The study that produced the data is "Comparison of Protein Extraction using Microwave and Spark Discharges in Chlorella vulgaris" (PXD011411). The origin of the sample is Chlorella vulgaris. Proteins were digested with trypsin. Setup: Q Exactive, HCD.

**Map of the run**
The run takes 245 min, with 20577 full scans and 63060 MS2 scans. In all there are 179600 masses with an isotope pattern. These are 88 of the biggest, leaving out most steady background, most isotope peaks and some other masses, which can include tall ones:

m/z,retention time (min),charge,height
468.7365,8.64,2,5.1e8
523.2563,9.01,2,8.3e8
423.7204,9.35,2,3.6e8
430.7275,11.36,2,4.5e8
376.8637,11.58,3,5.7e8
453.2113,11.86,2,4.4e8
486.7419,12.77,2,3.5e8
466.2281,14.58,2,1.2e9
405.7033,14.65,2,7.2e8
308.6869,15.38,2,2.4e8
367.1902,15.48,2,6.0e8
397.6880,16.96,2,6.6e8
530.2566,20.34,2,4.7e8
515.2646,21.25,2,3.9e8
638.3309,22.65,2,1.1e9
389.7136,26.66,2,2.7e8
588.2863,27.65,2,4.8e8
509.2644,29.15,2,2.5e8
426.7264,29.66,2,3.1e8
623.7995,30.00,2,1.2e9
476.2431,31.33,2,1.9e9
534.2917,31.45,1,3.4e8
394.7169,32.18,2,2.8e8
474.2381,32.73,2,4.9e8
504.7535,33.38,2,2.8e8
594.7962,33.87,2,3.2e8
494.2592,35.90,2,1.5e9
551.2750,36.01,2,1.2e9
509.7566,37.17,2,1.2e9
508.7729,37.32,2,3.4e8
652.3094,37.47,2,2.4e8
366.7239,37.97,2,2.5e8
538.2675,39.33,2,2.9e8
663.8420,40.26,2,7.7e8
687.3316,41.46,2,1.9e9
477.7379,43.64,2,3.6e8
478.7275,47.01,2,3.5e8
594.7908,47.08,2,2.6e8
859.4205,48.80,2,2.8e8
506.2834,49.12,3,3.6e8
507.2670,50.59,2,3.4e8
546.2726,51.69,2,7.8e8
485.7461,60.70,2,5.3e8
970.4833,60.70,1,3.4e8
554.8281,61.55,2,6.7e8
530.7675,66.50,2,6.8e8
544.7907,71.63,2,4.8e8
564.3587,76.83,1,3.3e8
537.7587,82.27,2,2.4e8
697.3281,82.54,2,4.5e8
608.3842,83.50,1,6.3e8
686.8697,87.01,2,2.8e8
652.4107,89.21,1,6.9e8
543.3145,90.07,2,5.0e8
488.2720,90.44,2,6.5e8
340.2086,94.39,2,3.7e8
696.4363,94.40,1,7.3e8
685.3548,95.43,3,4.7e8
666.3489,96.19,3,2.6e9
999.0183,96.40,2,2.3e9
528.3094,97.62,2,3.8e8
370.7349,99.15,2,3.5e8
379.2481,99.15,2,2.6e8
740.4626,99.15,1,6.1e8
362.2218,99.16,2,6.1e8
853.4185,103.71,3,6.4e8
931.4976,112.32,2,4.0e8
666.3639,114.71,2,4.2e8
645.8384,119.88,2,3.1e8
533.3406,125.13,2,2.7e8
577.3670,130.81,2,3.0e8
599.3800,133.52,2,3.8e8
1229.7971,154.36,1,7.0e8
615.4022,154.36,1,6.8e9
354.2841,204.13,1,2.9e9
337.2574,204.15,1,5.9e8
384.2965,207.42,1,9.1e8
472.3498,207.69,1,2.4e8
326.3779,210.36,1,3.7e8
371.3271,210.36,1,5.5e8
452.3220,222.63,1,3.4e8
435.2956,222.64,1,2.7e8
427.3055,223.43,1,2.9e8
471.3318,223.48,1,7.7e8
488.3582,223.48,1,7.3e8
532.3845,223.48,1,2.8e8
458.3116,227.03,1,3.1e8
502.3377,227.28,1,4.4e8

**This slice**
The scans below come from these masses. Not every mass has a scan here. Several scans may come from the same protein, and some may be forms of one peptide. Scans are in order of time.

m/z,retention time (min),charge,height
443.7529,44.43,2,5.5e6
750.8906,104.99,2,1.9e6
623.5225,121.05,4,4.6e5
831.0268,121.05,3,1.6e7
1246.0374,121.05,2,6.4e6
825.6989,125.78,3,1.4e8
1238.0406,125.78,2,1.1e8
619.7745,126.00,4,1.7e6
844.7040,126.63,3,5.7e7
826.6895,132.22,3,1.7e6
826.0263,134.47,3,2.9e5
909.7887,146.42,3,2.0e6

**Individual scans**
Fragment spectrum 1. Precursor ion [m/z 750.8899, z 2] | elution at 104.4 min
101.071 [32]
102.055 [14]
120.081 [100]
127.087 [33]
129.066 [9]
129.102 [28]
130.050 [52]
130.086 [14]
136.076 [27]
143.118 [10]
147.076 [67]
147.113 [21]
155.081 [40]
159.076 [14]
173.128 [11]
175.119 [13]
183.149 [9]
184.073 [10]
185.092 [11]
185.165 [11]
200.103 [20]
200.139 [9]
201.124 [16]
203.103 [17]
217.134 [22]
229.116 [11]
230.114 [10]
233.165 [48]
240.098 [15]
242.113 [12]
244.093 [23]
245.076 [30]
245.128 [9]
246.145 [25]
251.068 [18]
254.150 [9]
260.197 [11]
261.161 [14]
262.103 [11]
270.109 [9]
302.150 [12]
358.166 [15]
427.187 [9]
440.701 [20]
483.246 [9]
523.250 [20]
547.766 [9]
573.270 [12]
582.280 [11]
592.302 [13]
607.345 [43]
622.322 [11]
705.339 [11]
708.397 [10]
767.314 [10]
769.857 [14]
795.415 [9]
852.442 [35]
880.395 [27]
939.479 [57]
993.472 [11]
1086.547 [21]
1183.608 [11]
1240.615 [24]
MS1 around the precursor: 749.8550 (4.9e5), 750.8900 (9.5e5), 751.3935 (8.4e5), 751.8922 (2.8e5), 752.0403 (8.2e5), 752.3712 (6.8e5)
Interpreted peaks:
y1	147.113
y2	260.197
y5	607.345
y6	708.397
y7	795.415
y8	852.442
y9	939.479
y10	1086.547
y11	1183.608
y11^2	592.302
y12	1240.615
b2	261.161
y1-18	129.102
y1-17	130.086
a2	233.165
internal GPF	302.150
immonium F	120.081
immonium Y	136.076
Putative IDs:
  FLGPFSGSTPSYLK: 99%

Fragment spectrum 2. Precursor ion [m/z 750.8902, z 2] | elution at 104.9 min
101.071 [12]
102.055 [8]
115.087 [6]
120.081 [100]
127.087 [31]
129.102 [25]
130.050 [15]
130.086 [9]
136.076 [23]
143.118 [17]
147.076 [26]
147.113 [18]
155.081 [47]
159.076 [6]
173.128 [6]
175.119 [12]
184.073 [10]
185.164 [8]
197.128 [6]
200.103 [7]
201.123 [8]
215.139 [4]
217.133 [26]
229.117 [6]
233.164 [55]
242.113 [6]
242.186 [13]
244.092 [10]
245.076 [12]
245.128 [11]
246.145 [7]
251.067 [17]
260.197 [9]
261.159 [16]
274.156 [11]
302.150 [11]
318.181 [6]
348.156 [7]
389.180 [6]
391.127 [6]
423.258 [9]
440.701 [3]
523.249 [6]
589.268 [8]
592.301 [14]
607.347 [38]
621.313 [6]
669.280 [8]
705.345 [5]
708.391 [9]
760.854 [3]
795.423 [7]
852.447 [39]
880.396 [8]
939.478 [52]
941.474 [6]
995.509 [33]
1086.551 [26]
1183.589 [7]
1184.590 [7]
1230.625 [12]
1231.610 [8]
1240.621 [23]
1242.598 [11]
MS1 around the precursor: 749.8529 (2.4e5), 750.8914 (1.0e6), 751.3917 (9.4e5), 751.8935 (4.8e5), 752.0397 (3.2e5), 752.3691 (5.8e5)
The same precursor as scan 1. Recurring here: scan 1's y6, y7, y8, y9, y10, y11, y11^2 and y12.
Interpreted peaks:
y1	147.113
y2	260.197
y3	423.258
y5	607.347
y6	708.391
y7	795.423
y8	852.447
y9	939.478
y10	1086.551
y11	1183.589
y11^2	592.301
y12	1240.621
b2	261.159
b3	318.181
y1-18	129.102
y1-17	130.086
y2-18	242.186
a2	233.164
internal GP-28	127.087
internal GP	155.081
internal PF-28	217.133
internal PF	245.128
internal GPF	302.150
internal PSY	348.156
internal GPFS	389.180
immonium F	120.081
immonium Y	136.076
y11 isotope	1184.590
Putative IDs:
  FLGPFSGSTPSYLK: 99%

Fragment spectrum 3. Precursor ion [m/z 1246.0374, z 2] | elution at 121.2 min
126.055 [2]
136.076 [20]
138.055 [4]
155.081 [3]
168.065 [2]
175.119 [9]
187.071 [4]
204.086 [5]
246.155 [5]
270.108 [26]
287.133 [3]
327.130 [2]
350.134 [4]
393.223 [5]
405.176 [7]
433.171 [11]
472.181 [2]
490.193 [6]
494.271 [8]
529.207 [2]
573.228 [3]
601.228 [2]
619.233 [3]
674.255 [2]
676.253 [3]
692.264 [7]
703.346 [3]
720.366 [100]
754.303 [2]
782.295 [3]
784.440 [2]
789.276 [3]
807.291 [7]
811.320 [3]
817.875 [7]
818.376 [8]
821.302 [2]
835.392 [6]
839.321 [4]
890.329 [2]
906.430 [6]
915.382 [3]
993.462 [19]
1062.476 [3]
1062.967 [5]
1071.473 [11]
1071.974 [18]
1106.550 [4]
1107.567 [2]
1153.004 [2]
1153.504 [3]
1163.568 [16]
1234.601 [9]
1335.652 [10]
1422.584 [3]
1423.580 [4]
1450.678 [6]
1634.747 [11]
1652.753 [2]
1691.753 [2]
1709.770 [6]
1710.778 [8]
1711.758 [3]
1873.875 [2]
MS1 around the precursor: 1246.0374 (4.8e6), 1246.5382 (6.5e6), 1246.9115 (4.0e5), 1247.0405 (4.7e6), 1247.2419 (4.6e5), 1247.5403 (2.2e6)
Interpreted peaks:
y1	175.119
y2	246.155
y3	393.223
y4	494.271
y6	720.366
y7	835.392
y8	906.430
y9	993.462
y10	1106.550
y11	1163.568
y12	1234.601
y13	1335.652
y14	1450.678
y15	1652.753
y16	1709.770
y20^2	1071.473
y21^2	1153.004
b2	187.071
b3	350.134
b6	619.233
b7	782.295
b8	839.321
y6-17	703.346
y15-18	1634.747
y15-18^2	817.875
y16-18	1691.753
y20-18^2	1062.476
y20-17^2	1062.967
b6-18	601.228
b8-18	821.302
a7	754.303
a8	811.320
internal PG	155.081
internal PGD	270.108
internal YPGD	433.171
internal W[+15.9949]DTA	490.193
internal PGDYGW[+15.9949]	692.264
immonium Y	136.076
y15-18^2 isotope	818.376
y20^2 isotope	1071.974
y21^2 isotope	1153.504
y16 isotope	1710.778
Putative IDs:
  GEYPGDYGW[+15.9949]DTAGLSADPETFAR: 90%

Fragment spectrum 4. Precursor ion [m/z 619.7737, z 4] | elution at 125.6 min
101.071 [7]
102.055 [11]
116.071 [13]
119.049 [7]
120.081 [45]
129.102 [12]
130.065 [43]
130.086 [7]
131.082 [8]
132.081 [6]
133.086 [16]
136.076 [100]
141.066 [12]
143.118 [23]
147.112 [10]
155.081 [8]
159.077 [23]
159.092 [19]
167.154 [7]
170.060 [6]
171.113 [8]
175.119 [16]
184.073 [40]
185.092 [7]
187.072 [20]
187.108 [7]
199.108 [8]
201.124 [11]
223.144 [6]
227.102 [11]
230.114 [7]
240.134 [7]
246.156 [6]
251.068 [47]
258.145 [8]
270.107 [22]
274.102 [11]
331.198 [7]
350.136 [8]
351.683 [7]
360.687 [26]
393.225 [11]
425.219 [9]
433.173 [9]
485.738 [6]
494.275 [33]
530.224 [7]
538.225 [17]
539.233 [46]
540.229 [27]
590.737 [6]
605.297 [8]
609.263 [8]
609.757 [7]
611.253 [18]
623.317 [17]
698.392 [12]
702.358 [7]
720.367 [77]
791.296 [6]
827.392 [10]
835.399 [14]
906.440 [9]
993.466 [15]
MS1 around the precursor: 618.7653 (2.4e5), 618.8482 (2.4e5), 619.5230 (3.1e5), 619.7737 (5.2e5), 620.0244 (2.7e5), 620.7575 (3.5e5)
Interpreted peaks:
y1	175.119
y2	246.156
y3	393.225
y4	494.275
y5	623.317
y6	720.367
y6^2	360.687
y7	835.399
y8	906.440
y9	993.466
b2	187.072
b3	350.136
y6-18	702.358
y6-18^2	351.683
a2	159.077
internal GL-28	143.118
internal PG	155.081
internal GL	171.113
internal PE-28	199.108
internal LS	201.124
internal PE	227.102
internal TAG	230.114
internal GLS-18	240.134
internal GLS	258.145
internal PGD	270.107
internal SAD	274.102
internal YPGD	433.173
immonium E	102.055
immonium F	120.081
immonium Y	136.076
immonium W	159.092
Putative IDs:
  GEYPGDYGWDTAGLSADPETFAR as its M+1 isotope: 99%

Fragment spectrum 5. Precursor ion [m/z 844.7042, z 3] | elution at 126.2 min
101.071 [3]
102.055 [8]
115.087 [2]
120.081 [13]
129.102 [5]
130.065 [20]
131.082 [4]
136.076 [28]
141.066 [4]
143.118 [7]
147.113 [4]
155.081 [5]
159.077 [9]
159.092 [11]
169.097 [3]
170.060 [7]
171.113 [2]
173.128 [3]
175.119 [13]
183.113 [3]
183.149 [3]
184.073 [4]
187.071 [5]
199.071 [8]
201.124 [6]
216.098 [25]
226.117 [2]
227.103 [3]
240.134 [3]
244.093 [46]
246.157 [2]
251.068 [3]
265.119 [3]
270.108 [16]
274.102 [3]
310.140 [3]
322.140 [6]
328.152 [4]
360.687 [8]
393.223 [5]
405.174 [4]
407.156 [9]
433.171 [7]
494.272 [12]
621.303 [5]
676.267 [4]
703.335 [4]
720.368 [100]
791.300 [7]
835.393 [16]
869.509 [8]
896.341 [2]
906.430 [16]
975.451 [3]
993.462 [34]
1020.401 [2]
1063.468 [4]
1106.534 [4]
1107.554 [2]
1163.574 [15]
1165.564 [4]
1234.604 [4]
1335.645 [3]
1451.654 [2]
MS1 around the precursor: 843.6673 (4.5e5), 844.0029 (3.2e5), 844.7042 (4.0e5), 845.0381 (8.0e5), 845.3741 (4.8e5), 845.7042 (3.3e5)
Against scan 3, this peptide measures about 41.03 Da heavier. Recurring here: scan 3's y4, y6, y7, y8, y9, y11, y12 and y13.
Interpreted peaks:
y1	175.119
y2	246.157
y3	393.223
y4	494.272
y6	720.368
y6^2	360.687
y7	835.393
y8	906.430
y9	993.462
y11	1163.574
y12	1234.604
y13	1335.645
y20^2	1063.468
b2	244.093
b3	407.156
b8	896.341
y6-17	703.335
y9-18	975.451
a2	216.098
internal SA-28	131.082
internal SA-18	141.066
internal GL-28	143.118
internal PG	155.081
internal SA	159.077
internal GL	171.113
internal LS-28	173.128
internal LS-18	183.113
internal AD	187.071
internal LS	201.124
internal PE	227.103
internal PGD	270.108
internal SAD	274.102
internal PET-18	310.140
internal PET	328.152
internal YPGD	433.171
internal PGDYGW	676.267
immonium E	102.055
immonium F	120.081
immonium Y	136.076
immonium W	159.092
Putative IDs:
  [+57.0215]-GEYPGDYGWDTAGLSADPETFAR: 70%

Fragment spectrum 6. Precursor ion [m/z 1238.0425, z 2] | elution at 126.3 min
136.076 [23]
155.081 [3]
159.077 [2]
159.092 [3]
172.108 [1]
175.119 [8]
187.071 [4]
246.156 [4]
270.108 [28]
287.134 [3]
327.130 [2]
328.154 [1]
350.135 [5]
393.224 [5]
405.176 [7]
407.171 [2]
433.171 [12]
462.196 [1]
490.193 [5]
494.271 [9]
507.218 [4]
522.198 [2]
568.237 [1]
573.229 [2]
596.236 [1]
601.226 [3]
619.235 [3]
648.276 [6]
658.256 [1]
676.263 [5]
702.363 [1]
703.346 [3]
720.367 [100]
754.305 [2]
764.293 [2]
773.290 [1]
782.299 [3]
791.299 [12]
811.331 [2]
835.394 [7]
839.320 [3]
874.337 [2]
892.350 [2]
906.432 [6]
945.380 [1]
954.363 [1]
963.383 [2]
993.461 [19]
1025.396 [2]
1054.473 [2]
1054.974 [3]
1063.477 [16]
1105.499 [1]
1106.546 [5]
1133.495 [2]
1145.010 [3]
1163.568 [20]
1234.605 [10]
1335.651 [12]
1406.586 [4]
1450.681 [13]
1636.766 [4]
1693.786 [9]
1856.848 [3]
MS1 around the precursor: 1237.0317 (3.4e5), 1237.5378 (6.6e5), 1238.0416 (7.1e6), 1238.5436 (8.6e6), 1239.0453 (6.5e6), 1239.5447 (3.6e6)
Compared with scan 3, this peptide measures about 15.99 Da lighter. The peaks in common include that scan's y7, y8, y9, y10, y11, y12, y13 and y14. Shifted by that mass, divided by the ion's charge: scan 3's y15 to 1636.766, y16 to 1693.786, y20^2 to 1063.477, y21^2 to 1145.010.
Interpreted peaks:
y1	175.119
y2	246.156
y3	393.224
y4	494.271
y6	720.367
y7	835.394
y8	906.432
y9	993.461
y10	1106.546
y11	1163.568
y12	1234.605
y13	1335.651
y14	1450.681
y15	1636.766
y16	1693.786
y17	1856.848
y20^2	1063.477
y21^2	1145.010
b2	187.071
b3	350.135
b6	619.235
b7	782.299
b8	839.320
b9	1025.396
y6-18	702.363
y6-17	703.346
y20-18^2	1054.473
b6-18	601.226
b7-18	764.293
a2	159.077
a7	754.305
a8	811.331
internal PG	155.081
internal PGD	270.108
internal YGW	407.171
internal YPGD	433.171
internal PGDYG	490.193
internal DYGW	522.198
immonium Y	136.076
immonium W	159.092
y20-18^2 isotope	1054.974
Putative IDs:
  GEYPGDYGWDTAGLSADPETFAR: 99%

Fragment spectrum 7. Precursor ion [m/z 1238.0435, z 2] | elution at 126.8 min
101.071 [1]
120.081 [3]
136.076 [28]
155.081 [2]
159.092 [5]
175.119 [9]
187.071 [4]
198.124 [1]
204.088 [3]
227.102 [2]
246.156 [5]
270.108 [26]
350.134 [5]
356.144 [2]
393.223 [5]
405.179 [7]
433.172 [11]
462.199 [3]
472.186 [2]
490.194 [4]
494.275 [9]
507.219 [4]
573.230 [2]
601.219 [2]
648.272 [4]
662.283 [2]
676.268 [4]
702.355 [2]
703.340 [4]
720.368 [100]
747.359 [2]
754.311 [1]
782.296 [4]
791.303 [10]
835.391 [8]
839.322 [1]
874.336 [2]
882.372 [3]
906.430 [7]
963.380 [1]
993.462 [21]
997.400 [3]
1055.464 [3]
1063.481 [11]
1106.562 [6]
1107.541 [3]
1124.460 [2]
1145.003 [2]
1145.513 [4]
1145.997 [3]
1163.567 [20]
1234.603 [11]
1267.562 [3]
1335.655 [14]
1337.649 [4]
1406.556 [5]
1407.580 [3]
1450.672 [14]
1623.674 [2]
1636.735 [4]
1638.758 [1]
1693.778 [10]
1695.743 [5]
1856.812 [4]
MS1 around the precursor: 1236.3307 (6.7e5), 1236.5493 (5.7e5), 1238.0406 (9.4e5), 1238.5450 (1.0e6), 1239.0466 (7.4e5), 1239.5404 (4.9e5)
The same precursor as scan 6. Shared peaks include scan 6's y11, y12, y13, y14, y15, y16, y20^2 and y21^2.
Interpreted peaks:
y1	175.119
y2	246.156
y3	393.223
y4	494.275
y6	720.368
y7	835.391
y8	906.430
y9	993.462
y10	1106.562
y11	1163.567
y12	1234.603
y13	1335.655
y14	1450.672
y15	1636.735
y16	1693.778
y20^2	1063.481
y21^2	1145.003
b2	187.071
b3	350.134
b7	782.296
b8	839.322
y6-18	702.355
y6-17	703.340
b6-18	601.219
internal PG	155.081
internal PE	227.102
internal PGD	270.108
internal YPGD	433.172
internal PGDYG	490.194
internal PGDYGW	676.268
immonium F	120.081
immonium Y	136.076
immonium W	159.092
Putative IDs:
  GEYPGDYGWDTAGLSADPETFAR: 99%

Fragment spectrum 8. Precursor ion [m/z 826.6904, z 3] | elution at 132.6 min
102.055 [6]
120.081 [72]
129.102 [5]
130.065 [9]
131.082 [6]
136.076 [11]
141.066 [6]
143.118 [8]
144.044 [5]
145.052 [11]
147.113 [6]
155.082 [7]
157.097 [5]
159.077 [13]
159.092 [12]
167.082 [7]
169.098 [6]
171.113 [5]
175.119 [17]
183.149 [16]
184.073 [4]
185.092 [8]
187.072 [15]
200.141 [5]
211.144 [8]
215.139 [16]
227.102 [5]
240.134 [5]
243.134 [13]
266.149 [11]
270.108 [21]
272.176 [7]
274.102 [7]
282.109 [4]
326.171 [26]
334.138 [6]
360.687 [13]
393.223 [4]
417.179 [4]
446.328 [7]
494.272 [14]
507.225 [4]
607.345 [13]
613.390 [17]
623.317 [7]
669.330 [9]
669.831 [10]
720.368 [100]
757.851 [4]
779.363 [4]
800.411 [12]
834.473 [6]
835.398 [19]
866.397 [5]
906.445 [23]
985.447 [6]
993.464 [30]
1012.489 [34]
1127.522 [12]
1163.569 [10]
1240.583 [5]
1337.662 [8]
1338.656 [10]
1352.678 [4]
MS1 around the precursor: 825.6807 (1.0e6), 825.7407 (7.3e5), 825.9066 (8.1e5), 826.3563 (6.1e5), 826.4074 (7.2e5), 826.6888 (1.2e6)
Interpreted peaks:
y1	175.119
y3	393.223
y4	494.272
y5	623.317
y6	720.368
y6^2	360.687
y7	835.398
y9	993.464
y11	1163.569
b2	187.072
a2	159.077
internal GL-28	143.118
internal PG	155.082
internal GL	171.113
internal PE	227.102
internal PGD	270.108
internal SAD	274.102
immonium E	102.055
immonium F	120.081
immonium Y	136.076
immonium W	159.092
Putative IDs:
  GEYPGDYGWDTAGLSADPETFAR as its M+3 isotope: 90%

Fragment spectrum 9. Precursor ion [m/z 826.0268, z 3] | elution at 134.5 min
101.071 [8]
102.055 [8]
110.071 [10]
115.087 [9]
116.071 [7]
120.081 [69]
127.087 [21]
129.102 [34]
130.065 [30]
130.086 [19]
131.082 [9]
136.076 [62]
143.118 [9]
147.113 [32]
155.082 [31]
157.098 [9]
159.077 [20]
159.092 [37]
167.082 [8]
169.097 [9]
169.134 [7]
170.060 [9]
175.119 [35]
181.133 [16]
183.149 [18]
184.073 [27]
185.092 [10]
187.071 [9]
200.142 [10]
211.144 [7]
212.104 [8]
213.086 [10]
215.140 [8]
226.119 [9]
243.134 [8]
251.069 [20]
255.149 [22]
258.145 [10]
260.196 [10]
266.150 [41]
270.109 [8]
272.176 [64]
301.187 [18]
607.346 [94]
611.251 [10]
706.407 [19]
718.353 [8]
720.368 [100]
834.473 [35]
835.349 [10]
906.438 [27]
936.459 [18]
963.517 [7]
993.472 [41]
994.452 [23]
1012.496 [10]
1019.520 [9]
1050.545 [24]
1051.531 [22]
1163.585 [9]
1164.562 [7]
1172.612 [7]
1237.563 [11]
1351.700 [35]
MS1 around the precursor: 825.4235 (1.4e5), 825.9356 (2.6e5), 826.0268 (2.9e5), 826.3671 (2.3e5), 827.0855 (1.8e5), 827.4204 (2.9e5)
Interpreted peaks:
y1	175.119
y6	720.368
y8	906.438
y9	993.472
y11	1163.585
b2	187.071
a2	159.077
internal GLS	258.145
internal PGD	270.109
immonium E	102.055
immonium F	120.081
immonium Y	136.076
immonium W	159.092
Putative IDs:
  GEYPGDYGWDTAGLSADPETFAR as its M+1 isotope: 85%

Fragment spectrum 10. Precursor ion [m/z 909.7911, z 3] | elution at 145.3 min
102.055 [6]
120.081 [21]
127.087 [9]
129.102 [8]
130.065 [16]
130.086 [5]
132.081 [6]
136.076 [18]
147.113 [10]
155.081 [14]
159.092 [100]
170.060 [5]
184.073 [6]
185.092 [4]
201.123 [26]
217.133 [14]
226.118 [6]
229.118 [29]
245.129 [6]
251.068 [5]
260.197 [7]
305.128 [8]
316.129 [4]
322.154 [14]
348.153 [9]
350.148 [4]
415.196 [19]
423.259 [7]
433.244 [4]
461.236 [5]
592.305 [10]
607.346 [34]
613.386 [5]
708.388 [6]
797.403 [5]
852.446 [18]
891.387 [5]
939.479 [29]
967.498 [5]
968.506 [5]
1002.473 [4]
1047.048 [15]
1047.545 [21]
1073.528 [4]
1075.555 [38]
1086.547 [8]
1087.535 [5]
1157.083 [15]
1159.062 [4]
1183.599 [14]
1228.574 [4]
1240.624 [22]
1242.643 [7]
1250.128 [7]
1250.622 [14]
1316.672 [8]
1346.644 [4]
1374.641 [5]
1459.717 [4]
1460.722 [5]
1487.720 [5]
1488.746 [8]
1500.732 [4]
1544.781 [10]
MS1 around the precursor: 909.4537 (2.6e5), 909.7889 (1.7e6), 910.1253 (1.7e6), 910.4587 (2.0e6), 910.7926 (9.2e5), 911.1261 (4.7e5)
Relative to scan 2, this peptide measures about 1226.59 Da heavier. The peaks in common include scan 2's y5, y6, y8, y9, y10, y11, y11^2 and y12. Shifted by that mass: that scan's b3 to 1544.781 (b13 here).
Interpreted peaks:
y1	147.113
y2	260.197
y3	423.259
y5	607.346
y6	708.388
y8	852.446
y9	939.479
y10	1086.547
y11	1183.599
y11^2	592.305
y12	1240.624
y19^2	1047.048
y20^2	1075.555
y21^2	1157.083
y22^2	1250.128
b2	229.118
b3	415.196
b8	1002.473
b11	1374.641
b13	1544.781
y1-18	129.102
y1-17	130.086
y9-18^2	461.236
a2	201.123
internal GP-28	127.087
internal GP	155.081
internal PS	185.092
internal PF-28	217.133
internal PQ	226.118
internal PF	245.129
internal EW	316.129
internal WY-28	322.154
internal PSY	348.153
internal WY	350.148
immonium E	102.055
immonium F	120.081
immonium Y	136.076
immonium W	159.092
y19^2 isotope	1047.545
y22^2 isotope	1250.622
Putative IDs:
  VEWYGPNRPQFLGPFSGSTPSYLK: 99%

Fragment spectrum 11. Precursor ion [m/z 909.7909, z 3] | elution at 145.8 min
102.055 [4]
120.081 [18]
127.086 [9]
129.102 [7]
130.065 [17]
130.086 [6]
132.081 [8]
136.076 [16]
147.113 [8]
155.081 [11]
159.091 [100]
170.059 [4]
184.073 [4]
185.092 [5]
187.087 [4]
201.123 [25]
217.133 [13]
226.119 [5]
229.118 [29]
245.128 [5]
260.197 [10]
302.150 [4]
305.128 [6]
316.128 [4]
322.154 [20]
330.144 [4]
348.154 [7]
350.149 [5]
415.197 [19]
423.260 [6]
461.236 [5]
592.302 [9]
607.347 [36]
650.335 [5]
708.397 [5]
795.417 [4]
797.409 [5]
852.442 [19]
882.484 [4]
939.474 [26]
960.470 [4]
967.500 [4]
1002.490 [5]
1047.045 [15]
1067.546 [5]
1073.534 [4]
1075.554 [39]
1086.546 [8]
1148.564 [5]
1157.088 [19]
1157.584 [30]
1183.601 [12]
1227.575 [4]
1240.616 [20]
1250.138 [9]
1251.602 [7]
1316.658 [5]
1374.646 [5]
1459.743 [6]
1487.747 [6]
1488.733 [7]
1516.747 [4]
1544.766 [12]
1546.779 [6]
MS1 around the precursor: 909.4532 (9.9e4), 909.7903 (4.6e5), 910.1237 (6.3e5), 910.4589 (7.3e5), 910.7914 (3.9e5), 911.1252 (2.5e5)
The same precursor as scan 10. Shared peaks include scan 10's y10, y11, y11^2, y12, y19^2, y20^2, y21^2 and y22^2.
Interpreted peaks:
y1	147.113
y2	260.197
y3	423.260
y5	607.347
y6	708.397
y7	795.417
y8	852.442
y9	939.474
y10	1086.546
y11	1183.601
y11^2	592.302
y12	1240.616
y19^2	1047.045
y20^2	1075.554
y21^2	1157.088
y22^2	1250.138
b2	229.118
b3	415.197
b8	1002.490
b10	1227.575
b11	1374.646
b12	1487.747
b13	1544.766
y1-18	129.102
y1-17	130.086
y9-18^2	461.236
y21-17^2	1148.564
a2	201.123
a12	1459.743
internal GP-28	127.086
internal GP	155.081
internal PS	185.092
internal PF-28	217.133
internal PQ	226.119
internal PF	245.128
internal GPF	302.150
internal EW	316.128
internal WY-28	322.154
internal PSY-18	330.144
internal PSY	348.154
internal WY	350.149
immonium E	102.055
immonium F	120.081
immonium Y	136.076
immonium W	159.091
y21^2 isotope	1157.584
Putative IDs:
  VEWYGPNRPQFLGPFSGSTPSYLK: 99%

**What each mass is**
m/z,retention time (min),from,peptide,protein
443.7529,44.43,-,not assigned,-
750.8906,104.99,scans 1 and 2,FLGPFSGSTPSYLK,"Chlorophyll a-b binding protein, chloroplastic (A0A9D4Z099)"
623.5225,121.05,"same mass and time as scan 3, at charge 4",GEYPGDYGW[+15.9949]DTAGLSADPETFAR,"Chlorophyll a-b binding protein, chloroplastic (A0A9D4Z099)"
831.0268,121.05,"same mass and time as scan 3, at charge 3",GEYPGDYGW[+15.9949]DTAGLSADPETFAR,"Chlorophyll a-b binding protein, chloroplastic (A0A9D4Z099)"
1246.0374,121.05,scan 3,GEYPGDYGW[+15.9949]DTAGLSADPETFAR,"Chlorophyll a-b binding protein, chloroplastic (A0A9D4Z099)"
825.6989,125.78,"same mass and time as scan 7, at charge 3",GEYPGDYGWDTAGLSADPETFAR,"Chlorophyll a-b binding protein, chloroplastic (A0A9D4Z099)"
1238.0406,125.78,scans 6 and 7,GEYPGDYGWDTAGLSADPETFAR,"Chlorophyll a-b binding protein, chloroplastic (A0A9D4Z099)"
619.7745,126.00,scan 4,GEYPGDYGWDTAGLSADPETFAR as its M+1 isotope,"Chlorophyll a-b binding protein, chloroplastic (A0A9D4Z099)"
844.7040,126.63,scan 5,[+57.0215]-GEYPGDYGWDTAGLSADPETFAR (uncertain),"Chlorophyll a-b binding protein, chloroplastic (A0A9D4Z099), if the peptide is right"
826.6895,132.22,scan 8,GEYPGDYGWDTAGLSADPETFAR as its M+3 isotope,"Chlorophyll a-b binding protein, chloroplastic (A0A9D4Z099)"
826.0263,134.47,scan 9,GEYPGDYGWDTAGLSADPETFAR as its M+1 isotope,"Chlorophyll a-b binding protein, chloroplastic (A0A9D4Z099)"
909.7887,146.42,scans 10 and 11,VEWYGPNRPQFLGPFSGSTPSYLK,"Chlorophyll a-b binding protein, chloroplastic (A0A9D4Z099)"

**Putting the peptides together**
- Scans 1, 2, 3, 4, 6, 7, 8, 9, 10 and 11: 3 peptides of Chlorophyll a-b binding protein, chloroplastic (D9Q98_001761, A0A9D4Z099). These scans cover residues 27-73 of its 248 residues. Scan 5 may belong here too.